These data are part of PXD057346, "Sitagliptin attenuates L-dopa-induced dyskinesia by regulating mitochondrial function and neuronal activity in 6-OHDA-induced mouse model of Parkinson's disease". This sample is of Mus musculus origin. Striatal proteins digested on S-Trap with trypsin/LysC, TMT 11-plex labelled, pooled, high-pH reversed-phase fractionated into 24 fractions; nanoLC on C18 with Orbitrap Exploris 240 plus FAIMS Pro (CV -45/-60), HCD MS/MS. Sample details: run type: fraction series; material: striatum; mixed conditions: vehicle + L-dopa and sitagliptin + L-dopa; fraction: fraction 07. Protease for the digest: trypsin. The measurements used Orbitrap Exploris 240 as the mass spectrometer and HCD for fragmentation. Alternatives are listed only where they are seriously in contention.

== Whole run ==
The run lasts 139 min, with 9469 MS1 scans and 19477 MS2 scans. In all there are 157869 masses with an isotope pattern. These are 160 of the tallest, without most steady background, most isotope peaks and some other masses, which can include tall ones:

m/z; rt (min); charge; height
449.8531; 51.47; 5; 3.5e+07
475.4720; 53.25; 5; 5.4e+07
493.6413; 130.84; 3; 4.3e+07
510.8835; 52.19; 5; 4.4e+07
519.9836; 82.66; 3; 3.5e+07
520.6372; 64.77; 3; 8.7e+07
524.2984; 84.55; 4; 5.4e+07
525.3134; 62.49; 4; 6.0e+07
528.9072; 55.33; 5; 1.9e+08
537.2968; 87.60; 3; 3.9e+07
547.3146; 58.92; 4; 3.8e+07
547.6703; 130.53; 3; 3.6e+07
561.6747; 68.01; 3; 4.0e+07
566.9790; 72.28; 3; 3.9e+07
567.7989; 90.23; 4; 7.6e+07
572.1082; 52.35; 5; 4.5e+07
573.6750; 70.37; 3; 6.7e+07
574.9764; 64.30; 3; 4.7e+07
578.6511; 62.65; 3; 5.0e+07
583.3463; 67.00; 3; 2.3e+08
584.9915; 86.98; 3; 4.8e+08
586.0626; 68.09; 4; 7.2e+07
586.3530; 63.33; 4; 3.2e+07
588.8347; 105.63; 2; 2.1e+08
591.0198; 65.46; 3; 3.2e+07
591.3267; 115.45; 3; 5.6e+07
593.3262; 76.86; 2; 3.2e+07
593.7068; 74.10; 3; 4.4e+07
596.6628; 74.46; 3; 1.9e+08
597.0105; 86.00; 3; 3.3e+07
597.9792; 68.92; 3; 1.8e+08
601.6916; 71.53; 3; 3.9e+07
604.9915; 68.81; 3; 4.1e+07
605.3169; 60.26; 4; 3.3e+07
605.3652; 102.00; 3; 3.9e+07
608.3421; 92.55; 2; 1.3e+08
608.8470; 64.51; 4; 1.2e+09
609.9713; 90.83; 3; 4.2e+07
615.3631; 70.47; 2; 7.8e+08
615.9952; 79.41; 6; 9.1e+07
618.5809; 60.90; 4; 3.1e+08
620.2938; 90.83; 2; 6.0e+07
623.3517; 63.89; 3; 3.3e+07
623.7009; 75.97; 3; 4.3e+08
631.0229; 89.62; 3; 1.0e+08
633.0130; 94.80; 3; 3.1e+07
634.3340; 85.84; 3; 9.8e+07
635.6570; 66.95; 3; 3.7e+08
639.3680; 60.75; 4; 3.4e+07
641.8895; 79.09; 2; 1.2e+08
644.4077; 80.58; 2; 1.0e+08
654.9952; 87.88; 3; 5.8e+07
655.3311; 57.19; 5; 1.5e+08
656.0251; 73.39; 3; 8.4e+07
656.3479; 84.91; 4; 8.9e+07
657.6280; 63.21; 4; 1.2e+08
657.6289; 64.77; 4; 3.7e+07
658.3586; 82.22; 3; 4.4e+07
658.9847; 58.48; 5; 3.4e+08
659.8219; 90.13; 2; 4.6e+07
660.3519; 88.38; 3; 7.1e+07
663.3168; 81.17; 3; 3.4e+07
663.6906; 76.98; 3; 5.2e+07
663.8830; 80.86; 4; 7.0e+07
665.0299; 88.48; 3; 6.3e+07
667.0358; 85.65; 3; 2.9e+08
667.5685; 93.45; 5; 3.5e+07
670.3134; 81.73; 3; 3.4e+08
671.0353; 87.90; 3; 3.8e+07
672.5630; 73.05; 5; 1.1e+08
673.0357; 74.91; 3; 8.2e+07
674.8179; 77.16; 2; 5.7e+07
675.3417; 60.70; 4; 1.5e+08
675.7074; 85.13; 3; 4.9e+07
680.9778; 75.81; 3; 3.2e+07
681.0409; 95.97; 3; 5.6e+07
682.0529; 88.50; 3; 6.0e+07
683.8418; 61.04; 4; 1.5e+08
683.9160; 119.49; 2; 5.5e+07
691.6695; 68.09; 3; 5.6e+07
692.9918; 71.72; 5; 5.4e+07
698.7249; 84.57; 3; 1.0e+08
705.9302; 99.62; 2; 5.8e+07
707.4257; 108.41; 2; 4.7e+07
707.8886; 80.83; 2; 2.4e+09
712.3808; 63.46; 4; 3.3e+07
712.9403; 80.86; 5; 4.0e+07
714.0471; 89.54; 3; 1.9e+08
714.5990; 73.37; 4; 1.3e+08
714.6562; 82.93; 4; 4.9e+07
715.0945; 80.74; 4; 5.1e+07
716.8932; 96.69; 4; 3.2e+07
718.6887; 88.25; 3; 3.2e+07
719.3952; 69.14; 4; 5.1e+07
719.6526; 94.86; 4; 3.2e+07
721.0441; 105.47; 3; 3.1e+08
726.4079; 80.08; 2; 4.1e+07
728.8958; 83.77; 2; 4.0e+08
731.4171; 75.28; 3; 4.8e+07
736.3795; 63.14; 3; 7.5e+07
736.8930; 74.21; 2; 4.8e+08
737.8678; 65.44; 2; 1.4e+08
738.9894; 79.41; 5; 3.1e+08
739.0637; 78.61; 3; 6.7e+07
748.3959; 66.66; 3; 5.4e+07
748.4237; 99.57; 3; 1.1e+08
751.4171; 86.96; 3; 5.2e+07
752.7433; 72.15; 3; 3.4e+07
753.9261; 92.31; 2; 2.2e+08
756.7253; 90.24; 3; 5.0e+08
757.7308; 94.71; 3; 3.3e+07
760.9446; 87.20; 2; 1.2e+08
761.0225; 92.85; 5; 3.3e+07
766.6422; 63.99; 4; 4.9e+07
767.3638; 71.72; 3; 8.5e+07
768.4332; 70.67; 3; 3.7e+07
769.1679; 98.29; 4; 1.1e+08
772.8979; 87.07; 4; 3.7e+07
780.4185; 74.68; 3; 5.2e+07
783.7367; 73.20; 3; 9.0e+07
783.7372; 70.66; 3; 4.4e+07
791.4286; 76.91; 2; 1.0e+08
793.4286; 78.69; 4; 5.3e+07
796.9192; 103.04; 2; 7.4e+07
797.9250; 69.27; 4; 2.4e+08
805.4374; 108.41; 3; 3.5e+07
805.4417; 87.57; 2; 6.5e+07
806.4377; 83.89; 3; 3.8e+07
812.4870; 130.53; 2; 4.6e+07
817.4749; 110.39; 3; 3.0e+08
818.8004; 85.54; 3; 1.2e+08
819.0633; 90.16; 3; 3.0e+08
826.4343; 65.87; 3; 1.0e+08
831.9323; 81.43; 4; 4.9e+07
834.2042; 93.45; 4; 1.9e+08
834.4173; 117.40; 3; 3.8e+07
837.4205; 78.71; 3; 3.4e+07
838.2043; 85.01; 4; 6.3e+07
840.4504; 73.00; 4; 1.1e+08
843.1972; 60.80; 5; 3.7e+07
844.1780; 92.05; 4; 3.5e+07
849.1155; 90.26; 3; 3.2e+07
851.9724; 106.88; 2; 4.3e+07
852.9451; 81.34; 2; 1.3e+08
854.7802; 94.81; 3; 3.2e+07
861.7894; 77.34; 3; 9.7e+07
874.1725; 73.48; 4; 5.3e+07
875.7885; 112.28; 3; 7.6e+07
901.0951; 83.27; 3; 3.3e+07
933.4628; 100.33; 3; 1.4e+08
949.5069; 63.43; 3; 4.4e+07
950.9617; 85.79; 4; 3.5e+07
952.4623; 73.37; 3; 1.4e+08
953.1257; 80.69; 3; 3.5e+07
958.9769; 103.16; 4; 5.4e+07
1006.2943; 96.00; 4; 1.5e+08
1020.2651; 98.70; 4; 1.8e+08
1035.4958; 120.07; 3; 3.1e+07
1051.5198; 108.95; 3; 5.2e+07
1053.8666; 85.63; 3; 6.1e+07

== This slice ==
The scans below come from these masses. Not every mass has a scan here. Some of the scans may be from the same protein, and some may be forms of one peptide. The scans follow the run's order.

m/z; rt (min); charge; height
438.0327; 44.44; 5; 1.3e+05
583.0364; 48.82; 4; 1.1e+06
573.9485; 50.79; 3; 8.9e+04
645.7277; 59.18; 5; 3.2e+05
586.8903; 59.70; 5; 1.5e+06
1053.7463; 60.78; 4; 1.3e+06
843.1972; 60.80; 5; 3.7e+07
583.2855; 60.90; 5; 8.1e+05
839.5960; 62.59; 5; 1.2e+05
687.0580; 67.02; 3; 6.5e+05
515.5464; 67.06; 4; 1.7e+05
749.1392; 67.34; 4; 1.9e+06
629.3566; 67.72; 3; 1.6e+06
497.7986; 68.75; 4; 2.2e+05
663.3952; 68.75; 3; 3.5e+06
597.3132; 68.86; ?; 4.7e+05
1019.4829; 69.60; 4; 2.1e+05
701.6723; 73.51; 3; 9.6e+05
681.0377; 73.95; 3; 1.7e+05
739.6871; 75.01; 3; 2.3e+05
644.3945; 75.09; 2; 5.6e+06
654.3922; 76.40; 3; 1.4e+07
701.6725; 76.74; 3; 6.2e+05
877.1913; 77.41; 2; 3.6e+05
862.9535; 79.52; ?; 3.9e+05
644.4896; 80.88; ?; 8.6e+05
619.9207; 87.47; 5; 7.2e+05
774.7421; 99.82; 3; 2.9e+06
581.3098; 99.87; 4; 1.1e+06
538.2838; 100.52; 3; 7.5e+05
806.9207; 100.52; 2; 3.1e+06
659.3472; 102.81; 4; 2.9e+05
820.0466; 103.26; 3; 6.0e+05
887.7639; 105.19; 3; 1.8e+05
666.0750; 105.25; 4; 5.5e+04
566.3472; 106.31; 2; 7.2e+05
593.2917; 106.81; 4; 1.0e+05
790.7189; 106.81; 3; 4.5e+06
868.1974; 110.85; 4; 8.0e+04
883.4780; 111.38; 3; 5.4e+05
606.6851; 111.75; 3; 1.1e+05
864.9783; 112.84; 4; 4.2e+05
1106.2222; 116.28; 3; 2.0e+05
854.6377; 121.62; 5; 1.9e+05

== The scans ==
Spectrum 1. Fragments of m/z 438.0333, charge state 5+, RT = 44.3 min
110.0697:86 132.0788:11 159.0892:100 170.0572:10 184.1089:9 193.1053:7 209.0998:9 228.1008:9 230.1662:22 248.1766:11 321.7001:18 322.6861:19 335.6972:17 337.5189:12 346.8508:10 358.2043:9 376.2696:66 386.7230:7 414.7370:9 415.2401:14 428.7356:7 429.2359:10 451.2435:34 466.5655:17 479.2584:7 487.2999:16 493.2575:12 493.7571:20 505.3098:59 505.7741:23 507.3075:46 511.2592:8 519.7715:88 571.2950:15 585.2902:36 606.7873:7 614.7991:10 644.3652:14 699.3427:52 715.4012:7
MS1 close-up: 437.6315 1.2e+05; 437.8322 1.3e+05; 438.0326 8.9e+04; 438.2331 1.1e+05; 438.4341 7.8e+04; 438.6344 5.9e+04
Fragment assignments:
imm W 159.0892
imm H 110.0697
y1 376.2696
y2 507.3075
tag ion 230.1662
b5++ isotope 493.7571
y3++ 322.6861
b3++ 335.6972
y3 644.3652
b5++ 493.2575
b7++ 614.7991
b4++ isotope 429.2359
int. AH 209.0998
y4++ 358.2043
y4 715.4012
b4++ 428.7356
Top hit: (tmt)-RFHWEQDQIAHMK(tmt) as its M+2 isotope (99%)

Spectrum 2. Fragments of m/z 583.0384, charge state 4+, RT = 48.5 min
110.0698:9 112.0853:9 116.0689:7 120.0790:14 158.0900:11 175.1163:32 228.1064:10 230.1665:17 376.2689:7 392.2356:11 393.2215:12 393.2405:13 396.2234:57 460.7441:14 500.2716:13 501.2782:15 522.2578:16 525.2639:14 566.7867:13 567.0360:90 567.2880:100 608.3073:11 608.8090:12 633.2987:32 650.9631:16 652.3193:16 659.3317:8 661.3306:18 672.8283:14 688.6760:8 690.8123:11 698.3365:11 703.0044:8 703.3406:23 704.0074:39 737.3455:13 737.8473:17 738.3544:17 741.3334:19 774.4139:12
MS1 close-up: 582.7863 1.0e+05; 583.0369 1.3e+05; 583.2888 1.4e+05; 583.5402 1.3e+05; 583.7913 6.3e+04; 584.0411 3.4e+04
Fragment assignments: none made
Top hit: not identified

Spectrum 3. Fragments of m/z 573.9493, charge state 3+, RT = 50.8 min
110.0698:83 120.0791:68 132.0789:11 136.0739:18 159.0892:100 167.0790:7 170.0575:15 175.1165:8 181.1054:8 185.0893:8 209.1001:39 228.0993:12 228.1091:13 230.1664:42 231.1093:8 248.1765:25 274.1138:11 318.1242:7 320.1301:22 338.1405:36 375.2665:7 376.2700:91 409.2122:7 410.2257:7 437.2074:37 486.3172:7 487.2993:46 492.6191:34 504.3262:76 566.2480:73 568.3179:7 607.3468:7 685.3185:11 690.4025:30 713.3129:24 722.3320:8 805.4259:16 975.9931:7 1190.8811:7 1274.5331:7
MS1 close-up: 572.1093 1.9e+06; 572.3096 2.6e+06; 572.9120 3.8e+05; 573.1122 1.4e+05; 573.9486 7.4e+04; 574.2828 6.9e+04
Fragment assignments:
imm W 159.0892
y1 376.2700
imm H 110.0698
y2 504.3262
b5 566.2480
imm F 120.0791
y2-NH3 487.2993
tag ion 230.1664
b2 209.1001
b4 437.2074
b3 338.1405
y3 690.4025
b6 713.3129
b3-H2O 320.1301
y4 805.4259
a6 685.3185
a2 181.1054
y2-H2O 486.3172
int. TTD 318.1242
a4 409.2122
Top hit: HAEVEFTTDWQK(tmt) (99%)

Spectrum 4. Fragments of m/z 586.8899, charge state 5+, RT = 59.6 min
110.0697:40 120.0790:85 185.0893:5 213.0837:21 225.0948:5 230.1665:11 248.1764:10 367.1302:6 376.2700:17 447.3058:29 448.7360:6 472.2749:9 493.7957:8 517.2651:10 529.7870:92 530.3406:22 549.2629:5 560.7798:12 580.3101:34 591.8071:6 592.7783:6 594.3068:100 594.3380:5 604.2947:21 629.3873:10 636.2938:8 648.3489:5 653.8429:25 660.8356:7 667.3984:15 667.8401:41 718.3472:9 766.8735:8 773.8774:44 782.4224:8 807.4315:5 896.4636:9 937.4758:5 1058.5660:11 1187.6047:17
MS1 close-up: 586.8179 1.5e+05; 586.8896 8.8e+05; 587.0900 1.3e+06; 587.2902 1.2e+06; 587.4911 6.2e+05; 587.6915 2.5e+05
Fragment assignments:
b8++ 594.3068
b7++ 529.7870
imm F 120.0790
b11++ 773.8774
b9++ 667.8401
imm H 110.0697
y2 447.3058
y3-CH4SO 530.3406
int. PD 213.0837
y9-CH4SO++ 604.2947
y1 376.2700
b8 1187.6047
y4-CH4SO 667.3984
y8-CH4SO++ 560.7798
tag ion 230.1665
b7 1058.5660
y7-CH4SO++ 517.2651
b3-NH3 629.3873
y6-CH4SO 896.4636
b6++ 472.2749
y9++ 636.2938
int. HN(deam)N 367.1302
y8++ 592.7783
y7++ 549.2629
int. PD-CO 185.0893
y3 594.3380
int. SH 225.0948
Top hit: (tmt)-LRFPAEDEFPDLSSHN(deam)NHM(ox)AK(tmt) (55%); or (tmt)-LRFPAEDEFPDLSSHNN(deam)HM(ox)AK(tmt) (40%)
The doubt is over which residue is modified.

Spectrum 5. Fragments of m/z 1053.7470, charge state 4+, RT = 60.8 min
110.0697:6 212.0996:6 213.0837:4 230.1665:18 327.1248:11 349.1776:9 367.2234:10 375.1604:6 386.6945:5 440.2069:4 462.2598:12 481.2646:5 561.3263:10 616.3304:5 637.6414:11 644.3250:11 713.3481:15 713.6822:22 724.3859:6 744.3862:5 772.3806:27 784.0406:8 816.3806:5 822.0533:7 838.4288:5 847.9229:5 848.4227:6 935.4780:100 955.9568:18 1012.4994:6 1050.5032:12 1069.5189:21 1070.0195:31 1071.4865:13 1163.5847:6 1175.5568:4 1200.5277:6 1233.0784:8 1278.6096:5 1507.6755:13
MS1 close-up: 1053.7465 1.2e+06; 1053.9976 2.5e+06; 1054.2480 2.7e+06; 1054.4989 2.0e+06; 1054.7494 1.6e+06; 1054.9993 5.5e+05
Fragment assignments:
y8 935.4780
b15++ isotope 1070.0195
b5 772.3806
b15+++ isotope 713.6822
b15++ 1069.5189
b13++ 955.9568
tag ion 230.1665
b15+++ 713.3481
b8 1071.4865
y14 1507.6755
y4 462.2598
y9 1050.5032
b4 644.3250
int. NPD 327.1248
b13+++ 637.6414
y5 561.3263
b1 367.2234
y3 349.1776
b17+++ 784.0406
b18+++ 822.0533
int. PNY 375.1604
int. NP 212.0996
b14++ 1012.4994
b9 1200.5277
b11++ isotope 848.4227
y6 724.3859
y10 1163.5847
imm H 110.0697
a5 744.3862
y11 1278.6096
b11++ 847.9229
y7 838.4288
b3 481.2646
b5++ 386.6945
a4 616.3304
int. DLNP 440.2069
int. PD 213.0837
b17++ 1175.5568
Top hit: (tmt)-HGGYQPSDEHK(tmt)TDLNPDNLQGGDDLDPNYVLSSR (99%)

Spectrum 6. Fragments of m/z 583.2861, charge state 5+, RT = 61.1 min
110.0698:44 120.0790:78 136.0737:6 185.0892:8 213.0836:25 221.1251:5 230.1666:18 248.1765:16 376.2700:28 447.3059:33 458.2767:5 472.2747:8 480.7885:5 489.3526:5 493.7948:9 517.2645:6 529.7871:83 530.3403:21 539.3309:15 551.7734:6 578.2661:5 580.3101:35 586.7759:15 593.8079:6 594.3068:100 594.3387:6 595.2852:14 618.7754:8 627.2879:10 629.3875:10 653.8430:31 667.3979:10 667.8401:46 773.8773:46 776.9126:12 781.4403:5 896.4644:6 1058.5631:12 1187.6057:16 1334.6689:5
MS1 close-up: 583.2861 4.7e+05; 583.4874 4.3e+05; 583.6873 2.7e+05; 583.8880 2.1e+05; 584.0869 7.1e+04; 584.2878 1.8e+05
Fragment assignments:
b8++ 594.3068
b7++ 529.7871
imm F 120.0790
b9++ 667.8401
b11++ 773.8773
imm H 110.0698
y2 447.3059
y1 376.2700
int. PD 213.0836
y3-CH4SO 530.3403
tag ion 230.1666
b8 1187.6057
y9-CH4SO++ 595.2852
b7 1058.5631
y9++ 627.2879
b3-NH3 629.3875
y4-CH4SO 667.3979
int. PD-CO 185.0892
y9-NH3++ 618.7754
b6++ 472.2747
y3 594.3387
y5-CH4SO 781.4403
b9 1334.6689
Top hit: (tmt)-LRFPAEDEFPDLSSHN(-nh3)NHM(ox)AK(tmt) (20%); or (tmt)-LRFPAEDEFPDLSSHNN(-nh3)HM(ox)AK(tmt) (20%)
The doubt is over which residue is modified.

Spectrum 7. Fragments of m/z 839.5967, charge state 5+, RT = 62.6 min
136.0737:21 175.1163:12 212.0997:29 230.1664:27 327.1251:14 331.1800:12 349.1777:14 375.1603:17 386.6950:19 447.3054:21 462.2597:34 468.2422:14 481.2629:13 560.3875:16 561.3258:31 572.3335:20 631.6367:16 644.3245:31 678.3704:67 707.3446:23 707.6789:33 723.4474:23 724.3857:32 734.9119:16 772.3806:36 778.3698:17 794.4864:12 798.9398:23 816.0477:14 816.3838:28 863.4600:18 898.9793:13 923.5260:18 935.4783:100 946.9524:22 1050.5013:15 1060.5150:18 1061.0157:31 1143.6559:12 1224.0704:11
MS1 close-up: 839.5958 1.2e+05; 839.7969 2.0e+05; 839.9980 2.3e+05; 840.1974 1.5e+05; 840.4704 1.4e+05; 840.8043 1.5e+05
Fragment assignments:
y8 935.4783
b5 772.3806
y4 462.2597
b15+++ isotope 707.6789
y6 724.3857
b15++ isotope 1061.0157
y5 561.3258
b4 644.3245
int. NP 212.0997
b18+++ isotope 816.3838
tag ion 230.1664
b15+++ 707.3446
b13++ 946.9524
imm Y 136.0737
b5++ 386.6950
b15++ 1060.5150
int. PNY 375.1603
b13+++ 631.6367
y9 1050.5013
int. NPD 327.1251
y8++ 468.2422
b18+++ 816.0477
y3 349.1777
b3 481.2629
y1 175.1163
Top hit: (tmt)-HGGYQPS(-h2o)DEHK(tmt)TDLNPDNLQGGDDLDPNYVLSSR (10%); or (tmt)-HGGYQPSDEHK(tmt)T(-h2o)DLNPDNLQGGDDLDPNYVLSSR (10%); or (tmt)-HGGYQPSD(-h2o)EHK(tmt)TDLNPDNLQGGDDLDPNYVLSSR (5%); or (tmt)-HGGYQPSDEHK(tmt)TD(-h2o)LNPDNLQGGDDLDPNYVLSSR (5%)
The doubt is over which residue is modified.

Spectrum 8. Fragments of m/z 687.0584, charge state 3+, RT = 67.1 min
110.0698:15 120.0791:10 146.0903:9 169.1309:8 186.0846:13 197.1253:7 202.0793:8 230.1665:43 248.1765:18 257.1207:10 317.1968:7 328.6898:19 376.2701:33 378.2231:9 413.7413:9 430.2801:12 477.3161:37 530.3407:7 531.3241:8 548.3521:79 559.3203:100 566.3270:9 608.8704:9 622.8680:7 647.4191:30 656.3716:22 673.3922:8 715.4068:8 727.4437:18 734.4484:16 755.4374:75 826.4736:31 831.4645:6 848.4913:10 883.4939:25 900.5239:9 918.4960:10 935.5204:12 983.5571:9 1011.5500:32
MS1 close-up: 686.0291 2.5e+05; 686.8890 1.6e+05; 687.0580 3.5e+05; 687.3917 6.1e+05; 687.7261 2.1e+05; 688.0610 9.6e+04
Fragment assignments:
b3 559.3203
y3 548.3521
b5 755.4374
tag ion 230.1665
y2 477.3161
y1 376.2701
b8 1011.5500
b6 826.4736
y4 647.4191
b7 883.4939
b4 656.3716
a5 727.4437
y5 734.4484
int. GQ 186.0846
y7 935.5204
b2 430.2801
y7-NH3 918.4960
y6 848.4913
int. AGQ 257.1207
a8 983.5571
int. PV-CO 169.1309
int. SN 202.0793
a3 531.3241
b1 317.1968
int. PV 197.1253
y3-H2O 530.3407
y6-NH3 831.4645
Top hit: (tmt)-SLEPVAGQLSNSVATK(tmt) (99%)

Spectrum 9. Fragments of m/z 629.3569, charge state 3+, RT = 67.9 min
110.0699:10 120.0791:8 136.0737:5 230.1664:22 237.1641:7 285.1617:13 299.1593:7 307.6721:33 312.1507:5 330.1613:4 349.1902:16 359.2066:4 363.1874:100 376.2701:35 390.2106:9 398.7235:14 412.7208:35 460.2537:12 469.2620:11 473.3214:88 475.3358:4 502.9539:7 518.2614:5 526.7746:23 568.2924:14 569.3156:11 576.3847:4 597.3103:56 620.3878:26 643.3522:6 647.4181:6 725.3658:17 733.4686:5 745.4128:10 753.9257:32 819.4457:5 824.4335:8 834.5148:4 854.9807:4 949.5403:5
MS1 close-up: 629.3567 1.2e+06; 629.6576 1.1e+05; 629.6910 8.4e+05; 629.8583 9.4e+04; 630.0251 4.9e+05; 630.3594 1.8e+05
Fragment assignments:
b4++ 363.1874
y2 473.3214
b3 597.3103
b5++ 412.7208
y1 376.2701
y3 620.3878
b7++ 526.7746
tag ion 230.1664
b4 725.3658
b8-H2O++ 568.2924
b2 460.2537
b6++ 469.2620
a3 569.3156
imm H 110.0699
imm F 120.0791
b5 824.4335
b3++ 299.1593
y2++ 237.1641
b7-NH3++ 518.2614
y6 949.5403
y4 733.4686
int. LDT-H2O 312.1507
int. LDT 330.1613
b1 359.2066
y5 834.5148
Top hit: (tmt)-ETHQVLDTLFPK(tmt) (99%)

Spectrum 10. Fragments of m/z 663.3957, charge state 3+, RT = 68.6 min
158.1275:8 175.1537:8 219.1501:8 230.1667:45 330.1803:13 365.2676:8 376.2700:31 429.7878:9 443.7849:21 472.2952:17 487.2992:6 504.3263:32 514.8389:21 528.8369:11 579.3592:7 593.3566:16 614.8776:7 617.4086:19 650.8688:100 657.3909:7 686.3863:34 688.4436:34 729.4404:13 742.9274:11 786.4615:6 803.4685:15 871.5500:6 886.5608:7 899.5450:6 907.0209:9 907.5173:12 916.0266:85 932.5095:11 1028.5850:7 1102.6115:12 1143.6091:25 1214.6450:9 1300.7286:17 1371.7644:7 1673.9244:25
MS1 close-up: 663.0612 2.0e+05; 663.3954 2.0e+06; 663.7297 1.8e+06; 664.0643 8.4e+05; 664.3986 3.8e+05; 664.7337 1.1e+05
Fragment assignments:
b8++ 650.8688
tag ion 230.1667
y4 688.4436
b9++ 686.3863
y2 504.3263
y1 376.2700
b4++ 443.7849
y3 617.4086
b5++ 472.2952
b8 1300.7286
b7++ 593.3566
y5 803.4685
y8 1102.6115
y6 932.5095
b6++ 528.8369
b10++ 742.9274
b9 1371.7644
p-H2O+++ 657.3909
b4 886.5608
y2-NH3 487.2992
Top hit: (tmt)-GK(tmt)LEGLEDALQK(tmt) (99%)

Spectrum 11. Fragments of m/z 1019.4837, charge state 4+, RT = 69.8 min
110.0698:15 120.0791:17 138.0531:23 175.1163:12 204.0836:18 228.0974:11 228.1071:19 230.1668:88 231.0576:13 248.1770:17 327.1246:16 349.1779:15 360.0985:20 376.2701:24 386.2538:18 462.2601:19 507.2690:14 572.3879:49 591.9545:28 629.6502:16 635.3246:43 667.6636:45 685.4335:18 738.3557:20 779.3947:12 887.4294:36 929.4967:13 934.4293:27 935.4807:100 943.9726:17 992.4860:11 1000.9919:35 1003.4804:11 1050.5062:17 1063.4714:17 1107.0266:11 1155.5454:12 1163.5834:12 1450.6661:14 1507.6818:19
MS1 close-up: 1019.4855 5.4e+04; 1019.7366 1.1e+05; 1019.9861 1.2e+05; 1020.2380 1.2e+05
Against scan 5, this peptide measures about 137.05 Da lighter. The peaks in common include that scan's y3, y4, y8, y9, y10 and y14. Moved by the same mass, divided by the ion's charge: that scan's b4 to 507.2690 (b3 here), b5 to 635.3246 (b4 here), b8 to 934.4293 (b7 here), b9 to 1063.4714 (b8 here), b11++ to 779.3947 (b10++ here).
Fragment assignments:
y8 935.4807
tag ion 230.1668
b14+++ 667.6636
b4 635.3246
b12++ 887.4294
b14++ 1000.9919
b12+++ 591.9545
b7 934.4293
b16+++ 738.3557
y14 1507.6818
y4 462.2601
b8 1063.4714
y9 1050.5062
b13++ 943.9726
int. NPD 327.1246
b13+++ 629.6502
imm H 110.0698
y3 349.1779
b3 507.2690
y13 1450.6661
int. DD 231.0576
b10++ 779.3947
y1 175.1163
b17-NH3++ 1155.5454
y10 1163.5834
b14-NH3++ 992.4860
b16++ 1107.0266
Top hit: (tmt)-GGYQPSDEHK(tmt)TDLNPDNLQGGDDLDPNYVLSSR (99%)

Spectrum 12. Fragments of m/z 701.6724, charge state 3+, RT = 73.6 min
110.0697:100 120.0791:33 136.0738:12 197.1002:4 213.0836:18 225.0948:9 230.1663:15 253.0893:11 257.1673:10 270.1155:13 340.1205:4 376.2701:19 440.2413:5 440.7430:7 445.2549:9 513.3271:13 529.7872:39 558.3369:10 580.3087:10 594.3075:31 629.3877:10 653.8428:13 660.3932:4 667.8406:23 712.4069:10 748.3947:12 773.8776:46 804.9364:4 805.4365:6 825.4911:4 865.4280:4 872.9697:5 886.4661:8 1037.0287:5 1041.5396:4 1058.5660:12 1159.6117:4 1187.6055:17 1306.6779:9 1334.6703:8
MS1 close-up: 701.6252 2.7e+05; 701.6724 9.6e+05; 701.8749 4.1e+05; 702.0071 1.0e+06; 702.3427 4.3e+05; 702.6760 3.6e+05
Fragment assignments:
imm H 110.0697
b11++ 773.8776
b7++ 529.7872
imm F 120.0791
b8++ 594.3075
b9++ 667.8406
int. PD 213.0836
b8 1187.6055
tag ion 230.1663
y2 270.1155
b7 1058.5660
y2-NH3 253.0893
b3-NH3 629.3877
int. SH 225.0948
a9 1306.6779
b9 1334.6703
b7-NH3 1041.5396
int. SH-CO 197.1002
a8 1159.6117
y3-NH3 340.1205
b13-NH3++ 865.4280
Top hit: (tmt)-LRFPAEDEFPDLSSHN (85%)

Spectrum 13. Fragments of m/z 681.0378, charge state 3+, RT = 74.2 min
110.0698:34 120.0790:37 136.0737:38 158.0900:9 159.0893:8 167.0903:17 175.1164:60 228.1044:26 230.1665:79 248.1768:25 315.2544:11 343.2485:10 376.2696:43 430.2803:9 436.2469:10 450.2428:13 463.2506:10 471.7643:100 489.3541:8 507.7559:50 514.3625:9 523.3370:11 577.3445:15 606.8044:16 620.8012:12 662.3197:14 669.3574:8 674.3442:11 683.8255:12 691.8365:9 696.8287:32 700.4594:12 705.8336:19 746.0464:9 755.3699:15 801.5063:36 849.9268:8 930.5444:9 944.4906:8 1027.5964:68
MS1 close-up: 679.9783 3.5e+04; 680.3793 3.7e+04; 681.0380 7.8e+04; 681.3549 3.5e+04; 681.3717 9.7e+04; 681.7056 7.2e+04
Fragment assignments:
tag ion 230.1665
y9 1027.5964
y1 175.1164
b6++ 507.7559
imm F 120.0790
y7 801.5063
imm H 110.0698
b10-H2O++ 705.8336
b11-H2O++ 755.3699
b3 577.3445
b9-H2O++ 662.3197
b5++ 450.2428
b8++ 620.8012
y6 700.4594
a1 315.2544
b1 343.2485
b2 430.2803
y1-NH3 158.0900
y8 930.5444
y4 514.3625
y14++ 849.9268
Top hit: (tmt)-LSFQH(cam)DPETSVLILR (75%)

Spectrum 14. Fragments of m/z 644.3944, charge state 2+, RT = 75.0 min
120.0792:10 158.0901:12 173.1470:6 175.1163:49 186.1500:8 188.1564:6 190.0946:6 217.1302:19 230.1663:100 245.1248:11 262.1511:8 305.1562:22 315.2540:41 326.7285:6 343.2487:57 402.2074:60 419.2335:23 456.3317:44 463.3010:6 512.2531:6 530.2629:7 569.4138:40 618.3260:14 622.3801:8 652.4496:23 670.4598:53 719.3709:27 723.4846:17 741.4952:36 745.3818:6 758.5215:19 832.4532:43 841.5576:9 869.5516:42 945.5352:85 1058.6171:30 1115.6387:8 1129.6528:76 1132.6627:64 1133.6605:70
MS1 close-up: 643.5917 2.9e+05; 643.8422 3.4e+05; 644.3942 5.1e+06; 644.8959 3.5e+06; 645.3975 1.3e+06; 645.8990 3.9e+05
Fragment assignments:
tag ion 230.1663
y8 945.5352
y3-NH3 402.2074
b1 343.2487
b4 670.4598
y1 175.1163
b2 456.3317
y7 832.4532
b6 869.5516
a1 315.2540
b3 569.4138
b5 741.4952
y6 719.3709
y3 419.2335
b4-H2O 652.4496
y2-NH3 305.1562
int. PF-CO 217.1302
b5-H2O 723.4846
y5 618.3260
y1-NH3 158.0901
int. PF 245.1248
imm F 120.0792
a6 841.5576
y4-NH3 530.2629
Top hit: (tmt)-IILTAQPFR (99%)

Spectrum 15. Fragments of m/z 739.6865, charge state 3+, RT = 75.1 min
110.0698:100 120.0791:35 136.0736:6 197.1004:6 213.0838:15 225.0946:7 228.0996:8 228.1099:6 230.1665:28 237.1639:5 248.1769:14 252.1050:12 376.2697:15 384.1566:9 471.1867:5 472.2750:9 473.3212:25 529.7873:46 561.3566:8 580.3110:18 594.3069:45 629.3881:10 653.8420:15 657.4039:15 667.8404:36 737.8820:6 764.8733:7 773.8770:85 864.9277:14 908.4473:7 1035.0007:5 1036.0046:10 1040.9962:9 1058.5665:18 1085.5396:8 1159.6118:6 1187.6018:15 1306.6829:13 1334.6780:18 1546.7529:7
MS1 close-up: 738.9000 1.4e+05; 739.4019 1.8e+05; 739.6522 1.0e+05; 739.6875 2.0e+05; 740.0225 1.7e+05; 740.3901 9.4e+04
Against scan 12, the neutral mass is about 114.04 Da heavier. The peaks in common include that scan's b7, b7++, b8, b8++, b9, b9++ and b11++. Moved by the same mass: that scan's y2 to 384.1566 (y3 here).
Fragment assignments:
imm H 110.0698
b11++ 773.8770
b7++ 529.7873
b8++ 594.3069
b9++ 667.8404
imm F 120.0791
tag ion 230.1665
b9 1334.6780
b7 1058.5665
b8 1187.6018
int. PD 213.0838
b13-H2O++ 864.9277
a9 1306.6829
int. HN 252.1050
b3-NH3 629.3881
y3 384.1566
b6++ 472.2750
int. SH 225.0946
b14-H2O++ 908.4473
b11 1546.7529
b11-H2O++ 764.8733
int. SH-CO 197.1004
a8 1159.6118
y4 471.1867
Top hit: (tmt)-LRFPAEDEFPDLSSHNN (90%)

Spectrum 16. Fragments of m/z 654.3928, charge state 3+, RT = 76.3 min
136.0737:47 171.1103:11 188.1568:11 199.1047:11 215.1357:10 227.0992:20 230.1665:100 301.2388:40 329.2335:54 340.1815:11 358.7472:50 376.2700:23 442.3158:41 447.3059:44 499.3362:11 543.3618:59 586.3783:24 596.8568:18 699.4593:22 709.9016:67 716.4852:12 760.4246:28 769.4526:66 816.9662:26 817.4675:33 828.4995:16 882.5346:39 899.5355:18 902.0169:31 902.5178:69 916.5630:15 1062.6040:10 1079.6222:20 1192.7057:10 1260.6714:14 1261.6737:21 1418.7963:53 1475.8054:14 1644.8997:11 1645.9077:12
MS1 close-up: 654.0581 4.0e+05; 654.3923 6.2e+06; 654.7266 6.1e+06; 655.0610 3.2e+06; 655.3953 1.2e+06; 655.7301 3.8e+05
Fragment assignments:
tag ion 230.1665
y10++ 709.9016
b5 769.4526
b3 543.3618
b1 329.2335
y10 1418.7963
y4++ 358.7472
imm Y 136.0737
y2 447.3059
b2 442.3158
a1 301.2388
b6 882.5346
y12++ isotope 817.4675
y11++ 760.4246
y12++ 816.9662
y3-NH3 586.3783
y1 376.2700
y4-NH3 699.4593
y7 1079.6222
int. PE 227.0992
y6-NH3 899.5355
y8++ 596.8568
y5-NH3 828.4995
y6 916.5630
y4 716.4852
int. PEL 340.1815
int. TP-CO 171.1103
int. TP 199.1047
y7-NH3 1062.6040
y8 1192.7057
int. LT 215.1357
Top hit: (tmt)-VLTPELYAELRAK(tmt) (99%)

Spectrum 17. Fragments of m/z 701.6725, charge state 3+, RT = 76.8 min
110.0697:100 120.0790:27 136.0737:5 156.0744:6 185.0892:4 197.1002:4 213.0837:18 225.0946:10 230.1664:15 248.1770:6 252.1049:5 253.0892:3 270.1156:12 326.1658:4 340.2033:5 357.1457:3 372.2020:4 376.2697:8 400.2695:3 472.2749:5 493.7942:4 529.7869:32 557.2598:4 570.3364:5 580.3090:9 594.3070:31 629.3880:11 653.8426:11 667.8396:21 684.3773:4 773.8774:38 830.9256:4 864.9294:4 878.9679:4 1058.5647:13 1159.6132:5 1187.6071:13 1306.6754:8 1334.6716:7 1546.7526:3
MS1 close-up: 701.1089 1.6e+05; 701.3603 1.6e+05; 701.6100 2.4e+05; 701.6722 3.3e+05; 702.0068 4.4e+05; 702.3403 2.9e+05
The same precursor as scan 12, but 3 min later. The peaks in common include scan 12's b7, b7++, b8, b8++, b9, b9++, b11++ and y2.
Fragment assignments:
imm H 110.0697
b11++ 773.8774
b7++ 529.7869
b8++ 594.3070
imm F 120.0790
b9++ 667.8396
int. PD 213.0837
tag ion 230.1664
b8 1187.6071
b7 1058.5647
y2 270.1156
b3-NH3 629.3880
int. SH 225.0946
a9 1306.6754
b9 1334.6716
y2-H2O 252.1049
b6++ 472.2749
a8 1159.6132
int. PDL 326.1658
b13-H2O++ 864.9294
int. PD-CO 185.0892
int. SH-CO 197.1002
y5 557.2598
b11 1546.7526
y3 357.1457
y2-NH3 253.0892
Top hit: (tmt)-LRFPAEDEFPDLSSHN (90%)

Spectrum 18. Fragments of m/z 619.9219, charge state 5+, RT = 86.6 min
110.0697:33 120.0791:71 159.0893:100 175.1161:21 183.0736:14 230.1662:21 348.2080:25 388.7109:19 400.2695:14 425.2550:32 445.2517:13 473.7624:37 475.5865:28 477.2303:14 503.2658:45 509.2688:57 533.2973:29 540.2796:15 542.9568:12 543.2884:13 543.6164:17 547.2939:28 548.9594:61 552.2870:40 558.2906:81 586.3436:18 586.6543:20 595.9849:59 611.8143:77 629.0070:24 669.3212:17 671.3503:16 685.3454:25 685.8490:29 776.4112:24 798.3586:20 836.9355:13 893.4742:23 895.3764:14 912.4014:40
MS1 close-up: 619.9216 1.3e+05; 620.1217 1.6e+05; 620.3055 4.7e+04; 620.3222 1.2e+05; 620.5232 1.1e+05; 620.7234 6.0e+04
Fragment assignments:
imm W 159.0893
b10+++ 558.2906
imm F 120.0791
b11+++ 595.9849
b9+++ 509.2688
y7 912.4014
imm H 110.0697
y3 425.2550
b8+++ 475.5865
b12+++ 629.0070
b11++ 893.4742
y1 175.1161
tag ion 230.1662
y6 798.3586
b3 586.3436
y5 669.3212
y4 540.2796
b2 400.2695
y7-NH3 895.3764
b6++ 477.2303
b10++ 836.9355
Top hit: (tmt)-GIWHN(deam)DNK(tmt)TFLVWINEEDHLR (85%); or (tmt)-GIWHNDN(deam)K(tmt)TFLVWINEEDHLR (10%)
The doubt is over which residue is modified.

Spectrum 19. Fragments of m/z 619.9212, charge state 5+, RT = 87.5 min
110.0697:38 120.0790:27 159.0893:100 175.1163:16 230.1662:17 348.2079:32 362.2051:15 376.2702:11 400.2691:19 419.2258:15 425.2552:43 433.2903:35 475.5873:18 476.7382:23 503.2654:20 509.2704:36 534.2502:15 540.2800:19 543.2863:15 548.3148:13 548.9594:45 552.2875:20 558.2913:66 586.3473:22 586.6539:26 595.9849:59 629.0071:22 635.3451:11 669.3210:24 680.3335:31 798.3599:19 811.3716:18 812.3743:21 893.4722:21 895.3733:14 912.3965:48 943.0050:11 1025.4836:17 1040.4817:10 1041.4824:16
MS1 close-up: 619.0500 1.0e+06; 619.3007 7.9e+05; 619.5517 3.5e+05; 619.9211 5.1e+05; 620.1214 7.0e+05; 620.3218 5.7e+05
The same precursor as scan 18. A modification may sit on another residue here, which would move the fragments between the two sites. The peaks in common include scan 18's b11+++, b12+++, y1, y3, y4, y5, y6 and y7.
Fragment assignments:
imm W 159.0893
b10+++ 558.2913
b11+++ 595.9849
y7 912.3965
y3 425.2552
imm H 110.0697
b9+++ 509.2704
imm F 120.0790
y5 669.3210
b6++ 476.7382
b3 586.3473
b12+++ 629.0071
b11++ 893.4722
b2 400.2691
y6 798.3599
y4 540.2800
b8+++ 475.5873
y8 1025.4836
tag ion 230.1662
y1 175.1163
b5++ 419.2258
b4++ 362.2051
b7++ 534.2502
y7-NH3 895.3733
b12++ 943.0050
Top hit: (tmt)-GIWHNDN(deam)K(tmt)TFLVWINEEDHLR (95%)

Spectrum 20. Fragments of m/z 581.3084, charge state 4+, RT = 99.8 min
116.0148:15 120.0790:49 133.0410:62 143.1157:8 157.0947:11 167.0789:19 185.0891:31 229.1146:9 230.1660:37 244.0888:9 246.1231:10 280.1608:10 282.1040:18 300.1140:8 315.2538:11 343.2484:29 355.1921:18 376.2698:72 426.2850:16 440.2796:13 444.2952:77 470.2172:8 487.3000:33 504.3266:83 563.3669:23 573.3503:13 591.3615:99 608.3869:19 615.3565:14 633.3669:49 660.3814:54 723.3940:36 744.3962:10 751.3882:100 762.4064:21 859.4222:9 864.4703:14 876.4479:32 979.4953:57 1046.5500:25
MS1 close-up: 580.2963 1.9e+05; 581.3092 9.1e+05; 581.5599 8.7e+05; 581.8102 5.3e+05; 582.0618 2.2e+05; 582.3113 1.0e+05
Fragment assignments:
b4 751.3882
b3 591.3615
y2 504.3266
b2 444.2952
y1 376.2698
imm C(cam) 133.0410
b6 979.4953
imm F 120.0790
y3 633.3669
tag ion 230.1660
a4 723.3940
y2-NH3 487.3000
y5 876.4479
int. PS 185.0891
b1 343.2484
y7 1046.5500
a3 563.3669
y4 762.4064
int. PS-H2O 167.0789
int. PSLG 355.1921
int. DPS-H2O 282.1040
b2-H2O 426.2850
y3-H2O 615.3565
b5 864.4703
b3-H2O 573.3503
int. PS-CO 157.0947
a1 315.2538
y4-H2O 744.3962
y5-NH3 859.4222
int. NE 244.0888
int. ID 229.1146
int. DPS 300.1140
Top hit: (tmt)-ITFC(cam)IDPSLGLNEEQK(tmt) (99%)

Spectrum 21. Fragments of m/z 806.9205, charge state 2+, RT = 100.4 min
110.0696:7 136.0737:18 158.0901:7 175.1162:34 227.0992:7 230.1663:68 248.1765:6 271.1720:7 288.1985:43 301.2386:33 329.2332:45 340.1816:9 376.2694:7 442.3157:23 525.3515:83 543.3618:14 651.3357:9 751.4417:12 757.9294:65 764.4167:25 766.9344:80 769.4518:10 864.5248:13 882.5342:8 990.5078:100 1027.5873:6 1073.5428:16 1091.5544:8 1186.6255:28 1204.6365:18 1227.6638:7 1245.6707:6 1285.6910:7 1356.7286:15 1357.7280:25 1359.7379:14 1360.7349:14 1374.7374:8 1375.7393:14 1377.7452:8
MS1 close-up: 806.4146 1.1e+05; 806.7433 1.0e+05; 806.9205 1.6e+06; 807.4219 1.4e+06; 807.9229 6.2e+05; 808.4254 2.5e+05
Fragment assignments:
y8 990.5078
b3-H3PO4 525.3515
tag ion 230.1663
p-H3PO4++ 757.9294
b1 329.2332
y2 288.1985
y1 175.1162
a1 301.2386
y10-H3PO4 1186.6255
y6 764.4167
b2 442.3157
imm Y 136.0737
y9-H3PO4 1073.5428
b6-H3PO4 864.5248
b5-H3PO4 751.4417
int. PEL 340.1816
y5 651.3357
b9-H3PO4 1227.6638
y1-NH3 158.0901
int. PE 227.0992
y2-NH3 271.1720
b7-H3PO4 1027.5873
Top hit: (tmt)-VLT(ph)PELYAELR (99%)

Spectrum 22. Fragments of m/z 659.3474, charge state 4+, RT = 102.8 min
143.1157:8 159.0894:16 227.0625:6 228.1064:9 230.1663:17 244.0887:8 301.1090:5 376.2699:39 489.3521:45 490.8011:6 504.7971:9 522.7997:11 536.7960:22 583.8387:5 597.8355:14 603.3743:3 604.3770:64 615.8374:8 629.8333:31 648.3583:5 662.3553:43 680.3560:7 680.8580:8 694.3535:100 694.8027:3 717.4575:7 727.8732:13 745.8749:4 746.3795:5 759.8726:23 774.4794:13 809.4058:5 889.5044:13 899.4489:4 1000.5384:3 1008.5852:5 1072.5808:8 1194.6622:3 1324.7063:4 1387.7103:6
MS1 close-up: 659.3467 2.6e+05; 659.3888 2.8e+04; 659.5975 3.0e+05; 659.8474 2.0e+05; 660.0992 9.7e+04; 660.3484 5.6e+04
Fragment assignments:
b9++ 694.3535
y3 604.3770
y2 489.3521
y1 376.2699
b8++ 629.8333
b10++ 759.8726
b7++ 536.7960
tag ion 230.1663
imm W 159.0894
y6 889.5044
y5 774.4794
b7 1072.5808
int. QD 244.0887
y4 717.4575
b9 1387.7103
b11++ 809.4058
b7-CH4SO 1008.5852
int. QDG 301.1090
y7-NH3 1000.5384
b8-CH4SO 1194.6622
Top hit: (tmt)-LREM(ox)SPLWEMVQDGIDLK(tmt) (99%)

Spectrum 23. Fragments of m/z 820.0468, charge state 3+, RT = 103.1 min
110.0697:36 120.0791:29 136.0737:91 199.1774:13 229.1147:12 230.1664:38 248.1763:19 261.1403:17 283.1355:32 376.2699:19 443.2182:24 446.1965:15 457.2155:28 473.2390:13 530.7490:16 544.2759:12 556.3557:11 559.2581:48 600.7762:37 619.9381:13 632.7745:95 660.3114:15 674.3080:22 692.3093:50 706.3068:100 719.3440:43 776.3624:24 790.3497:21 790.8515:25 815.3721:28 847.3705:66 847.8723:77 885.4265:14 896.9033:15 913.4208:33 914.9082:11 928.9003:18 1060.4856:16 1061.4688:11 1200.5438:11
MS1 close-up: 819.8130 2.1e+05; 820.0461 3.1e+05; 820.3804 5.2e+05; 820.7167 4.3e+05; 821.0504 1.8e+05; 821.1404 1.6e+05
Fragment assignments:
b11++ 706.3068
b10++ 632.7745
imm Y 136.0737
b14++ isotope 847.8723
b14++ 847.3705
b9++ 559.2581
b5 719.3440
tag ion 230.1664
imm H 110.0697
b7 913.4208
int. PAN 283.1355
imm F 120.0791
b7++ 457.2155
b13++ isotope 790.8515
b6 776.3624
int. PANYVE 674.3080
b13++ 790.3497
b15++ 928.9003
y2 261.1403
b8++ 530.7490
b8 1060.4856
int. PANY 446.1965
a7 885.4265
int. VE 229.1147
b10-CH4SO 1200.5438
Top hit: (tmt)-GYGPDGHFGM(ox)FPANYVELIE (99%)

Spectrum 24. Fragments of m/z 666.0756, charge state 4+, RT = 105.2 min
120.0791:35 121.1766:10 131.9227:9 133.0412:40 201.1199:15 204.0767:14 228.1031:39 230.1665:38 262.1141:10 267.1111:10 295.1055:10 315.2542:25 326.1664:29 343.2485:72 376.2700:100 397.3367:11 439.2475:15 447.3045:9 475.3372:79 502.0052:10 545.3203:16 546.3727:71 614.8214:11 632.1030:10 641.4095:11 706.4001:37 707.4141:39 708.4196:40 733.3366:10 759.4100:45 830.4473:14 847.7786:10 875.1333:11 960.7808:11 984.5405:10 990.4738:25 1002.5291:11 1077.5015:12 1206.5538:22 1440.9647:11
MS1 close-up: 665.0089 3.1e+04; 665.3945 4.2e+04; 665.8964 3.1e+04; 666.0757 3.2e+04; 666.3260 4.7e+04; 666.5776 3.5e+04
Fragment assignments:
y1 376.2700
y2 475.3372
b1 343.2485
y3 546.3727
imm C(cam) 133.0412
tag ion 230.1665
y4 706.4001
imm F 120.0791
a1 315.2542
b6 990.4738
b8 1206.5538
b5 830.4473
b7 1077.5015
int. M(ox)F 295.1055
int. FGG 262.1141
int. M(ox)F-CO 267.1111
Top hit: (tmt)-LWVDSC(cam)SEM(ox)FGGLDIC(cam)AVK(tmt) (90%)

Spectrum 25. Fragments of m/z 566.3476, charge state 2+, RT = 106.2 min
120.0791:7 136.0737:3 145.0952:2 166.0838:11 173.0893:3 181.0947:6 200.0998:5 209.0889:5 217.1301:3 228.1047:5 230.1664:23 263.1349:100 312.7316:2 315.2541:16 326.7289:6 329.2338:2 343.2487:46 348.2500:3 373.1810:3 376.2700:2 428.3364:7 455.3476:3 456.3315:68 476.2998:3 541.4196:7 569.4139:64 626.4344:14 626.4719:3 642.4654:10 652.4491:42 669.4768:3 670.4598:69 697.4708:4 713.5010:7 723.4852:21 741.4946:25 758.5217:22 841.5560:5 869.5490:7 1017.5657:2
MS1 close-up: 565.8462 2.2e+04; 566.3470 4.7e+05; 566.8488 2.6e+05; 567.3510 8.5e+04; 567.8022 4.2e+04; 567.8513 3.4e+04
Compared with scan 14, the neutral mass is about 156.09 Da lighter. The peaks in common include that scan's b1, b2, b3, b4, b5 and b6. Shifted by that mass: scan 14's y3 to 263.1349 (y2 here).
Fragment assignments:
y2 263.1349
b4 670.4598
b2 456.3315
b3 569.4139
b1 343.2487
b4-H2O 652.4491
b5 741.4946
tag ion 230.1664
b5-H2O 723.4852
a1 315.2541
y1 166.0838
a4 642.4654
a3 541.4196
a5 713.5010
a2 428.3364
b6 869.5490
imm F 120.0791
a6 841.5560
int. AQ 200.0998
y3-H2O 373.1810
int. TA 173.0893
int. TA-CO 145.0952
Top hit: (tmt)-IILTAQPF (99%)

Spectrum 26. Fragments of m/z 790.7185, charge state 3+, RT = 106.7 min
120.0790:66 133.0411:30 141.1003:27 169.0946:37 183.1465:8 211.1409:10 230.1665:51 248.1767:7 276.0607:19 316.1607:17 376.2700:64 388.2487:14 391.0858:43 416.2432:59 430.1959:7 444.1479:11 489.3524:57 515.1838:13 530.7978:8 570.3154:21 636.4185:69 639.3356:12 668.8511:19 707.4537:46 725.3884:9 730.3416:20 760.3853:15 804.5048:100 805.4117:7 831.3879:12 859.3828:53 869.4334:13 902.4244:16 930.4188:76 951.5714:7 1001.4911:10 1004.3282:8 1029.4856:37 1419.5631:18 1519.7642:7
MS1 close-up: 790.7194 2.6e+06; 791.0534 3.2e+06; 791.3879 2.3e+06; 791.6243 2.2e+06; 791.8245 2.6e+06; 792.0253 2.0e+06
Fragment assignments:
y5 804.5048
b6 930.4188
y3 636.4185
imm F 120.0790
y1 376.2700
b1 416.2432
y2 489.3524
b5 859.3828
tag ion 230.1665
y4 707.4537
int. C(cam)DD 391.0858
int. PA 169.0946
b7 1029.4856
imm C(cam) 133.0411
int. PA-CO 141.1003
b3 570.3154
b4 730.3416
int. C(cam)D 276.0607
b10 1419.5631
int. FPA 316.1607
a6 902.4244
a1 388.2487
int. PGC(cam)EA 515.1838
a5 831.3879
int. PGC(cam)E 444.1479
a7 1001.4911
y6 951.5714
Top hit: (tmt)-WPGC(cam)EAVC(cam)DDFPAFLK(tmt) (99%)

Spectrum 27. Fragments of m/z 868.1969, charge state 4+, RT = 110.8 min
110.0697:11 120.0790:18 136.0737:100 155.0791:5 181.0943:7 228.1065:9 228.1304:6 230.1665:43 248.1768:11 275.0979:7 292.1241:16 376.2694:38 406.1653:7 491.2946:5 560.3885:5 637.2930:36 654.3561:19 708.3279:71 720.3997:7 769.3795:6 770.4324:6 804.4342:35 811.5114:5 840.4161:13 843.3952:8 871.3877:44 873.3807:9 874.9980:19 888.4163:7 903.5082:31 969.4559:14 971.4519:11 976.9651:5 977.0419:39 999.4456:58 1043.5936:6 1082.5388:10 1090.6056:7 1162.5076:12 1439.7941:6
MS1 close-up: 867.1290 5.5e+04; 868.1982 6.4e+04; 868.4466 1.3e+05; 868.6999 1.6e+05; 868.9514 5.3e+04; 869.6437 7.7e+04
Fragment assignments:
imm Y 136.0737
b4 708.3279
b6 999.4456
b5 871.3877
tag ion 230.1665
y13++ 977.0419
y1 376.2694
b3 637.2930
y12++ 903.5082
y11++ 874.9980
y3 654.3561
imm F 120.0790
int. YQ 292.1241
y6 969.4559
y5 840.4161
b7 1162.5076
a6 971.4519
y7 1082.5388
a5 843.3952
y8++ 720.3997
y15++ 1090.6056
int. YQN 406.1653
int. NI 228.1304
y8 1439.7941
y4 769.3795
int. GP 155.0791
y2 491.2946
Top hit: (tmt)-YEDAYQYQNIFGPLVK(tmt)LEADYDK(tmt) (99%)

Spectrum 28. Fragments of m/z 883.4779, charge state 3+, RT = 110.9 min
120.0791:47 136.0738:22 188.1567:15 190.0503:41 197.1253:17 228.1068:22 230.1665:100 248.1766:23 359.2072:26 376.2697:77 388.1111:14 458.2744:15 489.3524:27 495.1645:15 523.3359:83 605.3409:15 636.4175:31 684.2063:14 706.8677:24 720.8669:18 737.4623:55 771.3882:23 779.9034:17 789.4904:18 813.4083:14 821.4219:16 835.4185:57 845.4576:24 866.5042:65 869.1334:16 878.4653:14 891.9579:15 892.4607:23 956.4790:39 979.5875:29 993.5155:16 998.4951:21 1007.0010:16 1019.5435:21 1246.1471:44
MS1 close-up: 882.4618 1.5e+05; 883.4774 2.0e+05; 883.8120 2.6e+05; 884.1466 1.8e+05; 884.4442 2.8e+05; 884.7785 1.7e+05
Fragment assignments:
tag ion 230.1665
y2 523.3359
y1 376.2697
y5 866.5042
b12++ 835.4185
y4 737.4623
imm F 120.0791
b14++ 956.4790
y3 636.4175
y6 979.5875
b1 359.2072
b5-NH3 845.4576
b11++ 771.3882
b13++ isotope 892.4607
b15-NH3++ 998.4951
b10++ 720.8669
b15++ 1007.0010
b3 605.3409
b2 458.2744
b13++ 891.9579
Top hit: (tmt)-EVFTRFC(cam)TGLTQIETLFK(tmt) (99%)

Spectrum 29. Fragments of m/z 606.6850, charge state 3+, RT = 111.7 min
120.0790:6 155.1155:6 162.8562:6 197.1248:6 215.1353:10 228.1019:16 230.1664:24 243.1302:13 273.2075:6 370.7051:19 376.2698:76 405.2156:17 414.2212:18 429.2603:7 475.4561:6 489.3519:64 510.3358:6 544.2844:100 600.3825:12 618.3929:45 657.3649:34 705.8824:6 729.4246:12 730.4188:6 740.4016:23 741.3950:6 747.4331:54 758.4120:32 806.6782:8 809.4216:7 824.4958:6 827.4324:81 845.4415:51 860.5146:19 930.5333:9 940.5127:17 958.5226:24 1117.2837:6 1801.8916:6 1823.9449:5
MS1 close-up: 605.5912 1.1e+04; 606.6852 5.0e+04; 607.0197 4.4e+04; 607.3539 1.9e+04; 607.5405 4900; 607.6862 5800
Fragment assignments:
b3 544.2844
b6-H2O 827.4324
y1 376.2698
y2 489.3519
y4 747.4331
b6 845.4415
y3 618.3929
b4 657.3649
b5 758.4120
b7 958.5226
tag ion 230.1664
b5-H2O 740.4016
y5 860.5146
b7-H2O 940.5127
int. LE 243.1302
y4-H2O 729.4246
y3-H2O 600.3825
int. LT 215.1353
a7 930.5333
b2 429.2603
a1 273.2075
int. LT-H2O 197.1248
a5 730.4188
Top hit: (tmt)-AQDLTSLLEELK(tmt) (99%)

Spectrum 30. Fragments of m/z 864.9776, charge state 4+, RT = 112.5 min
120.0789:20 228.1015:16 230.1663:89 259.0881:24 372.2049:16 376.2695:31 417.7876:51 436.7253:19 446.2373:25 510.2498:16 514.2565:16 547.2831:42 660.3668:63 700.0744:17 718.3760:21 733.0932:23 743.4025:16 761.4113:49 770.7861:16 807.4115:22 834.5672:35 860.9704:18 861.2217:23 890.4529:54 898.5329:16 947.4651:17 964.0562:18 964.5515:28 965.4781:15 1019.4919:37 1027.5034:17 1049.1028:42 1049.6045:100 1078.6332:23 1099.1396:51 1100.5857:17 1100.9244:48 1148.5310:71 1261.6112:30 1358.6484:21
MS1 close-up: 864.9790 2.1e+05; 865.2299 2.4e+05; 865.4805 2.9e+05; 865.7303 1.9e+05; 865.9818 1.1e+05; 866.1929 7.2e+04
Fragment assignments:
y12++ isotope 1049.6045
tag ion 230.1663
b8 1148.5310
b4 660.3668
b6 890.4529
y3++ 417.7876
b5 761.4113
b3 547.2831
y12++ 1049.1028
b7 1019.4919
y3 834.5672
y1 376.2695
b9 1261.6112
y10++ isotope 964.5515
b2 446.2373
int. EE 259.0881
y5 1078.6332
imm F 120.0789
y10++ 964.0562
y9++ 898.5329
b5-H2O 743.4025
Top hit: (tmt)-SETITEEELVGLMNK(tmt)FVEDTK(tmt)K(tmt) (99%)

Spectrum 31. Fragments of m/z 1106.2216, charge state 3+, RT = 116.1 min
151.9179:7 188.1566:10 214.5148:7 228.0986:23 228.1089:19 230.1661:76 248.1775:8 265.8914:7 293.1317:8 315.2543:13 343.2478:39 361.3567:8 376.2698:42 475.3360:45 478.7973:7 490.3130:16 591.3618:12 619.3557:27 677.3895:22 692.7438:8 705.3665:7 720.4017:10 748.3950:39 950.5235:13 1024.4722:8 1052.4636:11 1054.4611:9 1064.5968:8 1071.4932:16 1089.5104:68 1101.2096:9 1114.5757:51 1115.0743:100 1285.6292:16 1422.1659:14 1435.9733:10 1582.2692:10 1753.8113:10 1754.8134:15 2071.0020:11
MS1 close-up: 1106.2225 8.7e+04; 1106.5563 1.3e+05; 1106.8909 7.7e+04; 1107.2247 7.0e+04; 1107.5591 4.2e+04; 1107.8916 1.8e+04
Fragment assignments:
y18++ isotope 1115.0743
tag ion 230.1661
b7 1089.5104
y18++ 1114.5757
y2 475.3360
y1 376.2698
b4 748.3950
b1 343.2478
b3 619.3557
y4 677.3895
b2 490.3130
b7-H2O 1071.4932
y7 950.5235
a1 315.2543
a3 591.3618
a4 720.4017
Top hit: (tmt)-LFEEPEDPSNRSFFSEIISSVSDVK(tmt) (90%)

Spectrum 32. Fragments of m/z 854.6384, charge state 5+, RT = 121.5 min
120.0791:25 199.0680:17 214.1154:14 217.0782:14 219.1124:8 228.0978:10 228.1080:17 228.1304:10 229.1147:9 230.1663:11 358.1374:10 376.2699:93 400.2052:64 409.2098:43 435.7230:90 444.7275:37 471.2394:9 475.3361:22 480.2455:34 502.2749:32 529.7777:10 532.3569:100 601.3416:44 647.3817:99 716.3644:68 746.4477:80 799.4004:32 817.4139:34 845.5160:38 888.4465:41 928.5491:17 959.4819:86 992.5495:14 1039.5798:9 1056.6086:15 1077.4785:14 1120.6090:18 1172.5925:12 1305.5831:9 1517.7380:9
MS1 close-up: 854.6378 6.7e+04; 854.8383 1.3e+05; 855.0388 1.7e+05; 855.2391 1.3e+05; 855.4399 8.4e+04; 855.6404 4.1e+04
Fragment assignments:
y3 532.3569
y4 647.3817
y1 376.2699
b9 959.4819
y5 746.4477
b6 716.3644
b5 601.3416
b8 888.4465
y6 845.5160
b7 817.4139
b4 502.2749
b7-H2O 799.4004
imm F 120.0791
y2 475.3361
y8 1120.6090
y7-CH4SO 928.5491
int. DT-H2O 199.0680
y8-CH4SO 1056.6086
int. DT 217.0782
int. GGV 214.1154
y7 992.5495
b12 1172.5925
tag ion 230.1663
int. VQ 228.1304
int. EVEL 471.2394
int. EV 229.1147
Top hit: (tmt)-GTGGVDTAAVGGVFDVSNADRLGFSEVELVQM(ox)VVDGVK(tmt) (90%)

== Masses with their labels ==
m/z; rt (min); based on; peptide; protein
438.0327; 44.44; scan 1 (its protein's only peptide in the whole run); (tmt)-RFHWEQDQIAHMK(tmt) as its M+2 isotope; Abcf2 (rests on one peptide)
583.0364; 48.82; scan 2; no label; -
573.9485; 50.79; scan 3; HAEVEFTTDWQK(tmt); Trnt1
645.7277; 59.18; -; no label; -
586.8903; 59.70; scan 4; (tmt)-LRFPAEDEFPDLSSHN(deam)NHM(ox)AK(tmt) (site uncertain); Ckb
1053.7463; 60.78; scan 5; (tmt)-HGGYQPSDEHK(tmt)TDLNPDNLQGGDDLDPNYVLSSR; Ckb
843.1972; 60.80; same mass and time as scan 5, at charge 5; (tmt)-HGGYQPSDEHK(tmt)TDLNPDNLQGGDDLDPNYVLSSR; Ckb
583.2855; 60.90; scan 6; (tmt)-LRFPAEDEFPDLSSHN(-nh3)NHM(ox)AK(tmt) (only a guess); Ckb, if the peptide is right
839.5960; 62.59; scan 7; (tmt)-HGGYQPS(-h2o)DEHK(tmt)TDLNPDNLQGGDDLDPNYVLSSR (only a guess); Ckb, if the peptide is right
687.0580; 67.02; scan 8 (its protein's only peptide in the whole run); (tmt)-SLEPVAGQLSNSVATK(tmt); Edc4 (rests on one peptide)
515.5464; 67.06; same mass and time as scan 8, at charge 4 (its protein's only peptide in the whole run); (tmt)-SLEPVAGQLSNSVATK(tmt); Edc4 (rests on one peptide)
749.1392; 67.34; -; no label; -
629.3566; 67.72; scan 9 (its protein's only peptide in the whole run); (tmt)-ETHQVLDTLFPK(tmt); Rusf1 (rests on one peptide)
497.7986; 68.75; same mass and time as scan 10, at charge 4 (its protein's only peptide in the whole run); (tmt)-GK(tmt)LEGLEDALQK(tmt); Krt6a (or a close relative), a contaminant (rests on one peptide)
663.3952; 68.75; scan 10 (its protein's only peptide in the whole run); (tmt)-GK(tmt)LEGLEDALQK(tmt); Krt6a (or a close relative), a contaminant (rests on one peptide)
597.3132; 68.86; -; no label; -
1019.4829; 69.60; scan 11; (tmt)-GGYQPSDEHK(tmt)TDLNPDNLQGGDDLDPNYVLSSR; Ckb
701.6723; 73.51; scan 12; (tmt)-LRFPAEDEFPDLSSHN; Ckb
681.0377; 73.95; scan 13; (tmt)-LSFQH(cam)DPETSVLILR (uncertain); Ganab, if the peptide is right
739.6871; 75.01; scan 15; (tmt)-LRFPAEDEFPDLSSHNN; Ckb
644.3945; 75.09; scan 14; (tmt)-IILTAQPFR; Ganab
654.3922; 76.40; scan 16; (tmt)-VLTPELYAELRAK(tmt); Ckb
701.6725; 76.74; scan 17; (tmt)-LRFPAEDEFPDLSSHN; Ckb
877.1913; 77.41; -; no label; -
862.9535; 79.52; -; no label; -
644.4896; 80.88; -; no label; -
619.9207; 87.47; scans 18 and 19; (tmt)-GIWHNDN(deam)K(tmt)TFLVWINEEDHLR; Ckb
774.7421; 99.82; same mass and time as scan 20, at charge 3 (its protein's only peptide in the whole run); (tmt)-ITFC(cam)IDPSLGLNEEQK(tmt); Acad8 (rests on one peptide)
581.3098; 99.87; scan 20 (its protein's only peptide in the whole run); (tmt)-ITFC(cam)IDPSLGLNEEQK(tmt); Acad8 (rests on one peptide)
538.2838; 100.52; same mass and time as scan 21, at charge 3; (tmt)-VLT(ph)PELYAELR; Ckb
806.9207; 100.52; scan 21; (tmt)-VLT(ph)PELYAELR; Ckb
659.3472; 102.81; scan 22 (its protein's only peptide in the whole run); (tmt)-LREM(ox)SPLWEMVQDGIDLK(tmt); Nfs1 (rests on one peptide)
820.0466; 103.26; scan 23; (tmt)-GYGPDGHFGM(ox)FPANYVELIE; Dbnl
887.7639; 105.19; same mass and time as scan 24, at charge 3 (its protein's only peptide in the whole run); (tmt)-LWVDSC(cam)SEM(ox)FGGLDIC(cam)AVK(tmt); Syn3 (rests on one peptide)
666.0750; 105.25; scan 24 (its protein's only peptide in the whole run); (tmt)-LWVDSC(cam)SEM(ox)FGGLDIC(cam)AVK(tmt); Syn3 (rests on one peptide)
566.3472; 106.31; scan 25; (tmt)-IILTAQPF; Ganab
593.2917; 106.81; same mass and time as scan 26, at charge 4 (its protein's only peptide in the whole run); (tmt)-WPGC(cam)EAVC(cam)DDFPAFLK(tmt); Foxp1 (rests on one peptide)
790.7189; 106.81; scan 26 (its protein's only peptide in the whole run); (tmt)-WPGC(cam)EAVC(cam)DDFPAFLK(tmt); Foxp1 (rests on one peptide)
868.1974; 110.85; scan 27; (tmt)-YEDAYQYQNIFGPLVK(tmt)LEADYDK(tmt); Upf1
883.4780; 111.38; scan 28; (tmt)-EVFTRFC(cam)TGLTQIETLFK(tmt); Ckb
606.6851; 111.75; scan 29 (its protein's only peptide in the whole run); (tmt)-AQDLTSLLEELK(tmt); Syne2 (rests on one peptide)
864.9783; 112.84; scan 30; (tmt)-SETITEEELVGLMNK(tmt)FVEDTK(tmt)K(tmt); Cbr1
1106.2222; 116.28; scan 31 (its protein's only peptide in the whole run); (tmt)-LFEEPEDPSNRSFFSEIISSVSDVK(tmt); Ppp2r2c (rests on one peptide)
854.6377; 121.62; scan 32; (tmt)-GTGGVDTAAVGGVFDVSNADRLGFSEVELVQM(ox)VVDGVK(tmt); Ckb

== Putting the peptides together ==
- Scans 4, 5, 11, 12, 15, 16, 17, 18, 19, 21, 28 and 32: 10 peptides of Creatine kinase B-type (Ckb, Q04447). These scans cover residues 12-45, 97-130, 216-236, 248-265 and 321-358 of its 381 residues. Scans 6 and 7 may belong here too.
- Scans 14 and 25: 2 peptides of Neutral alpha-glucosidase AB (Ganab, Q8BHN3). These scans cover residues 149-157 of its 944 residues. Scan 13 may belong here too.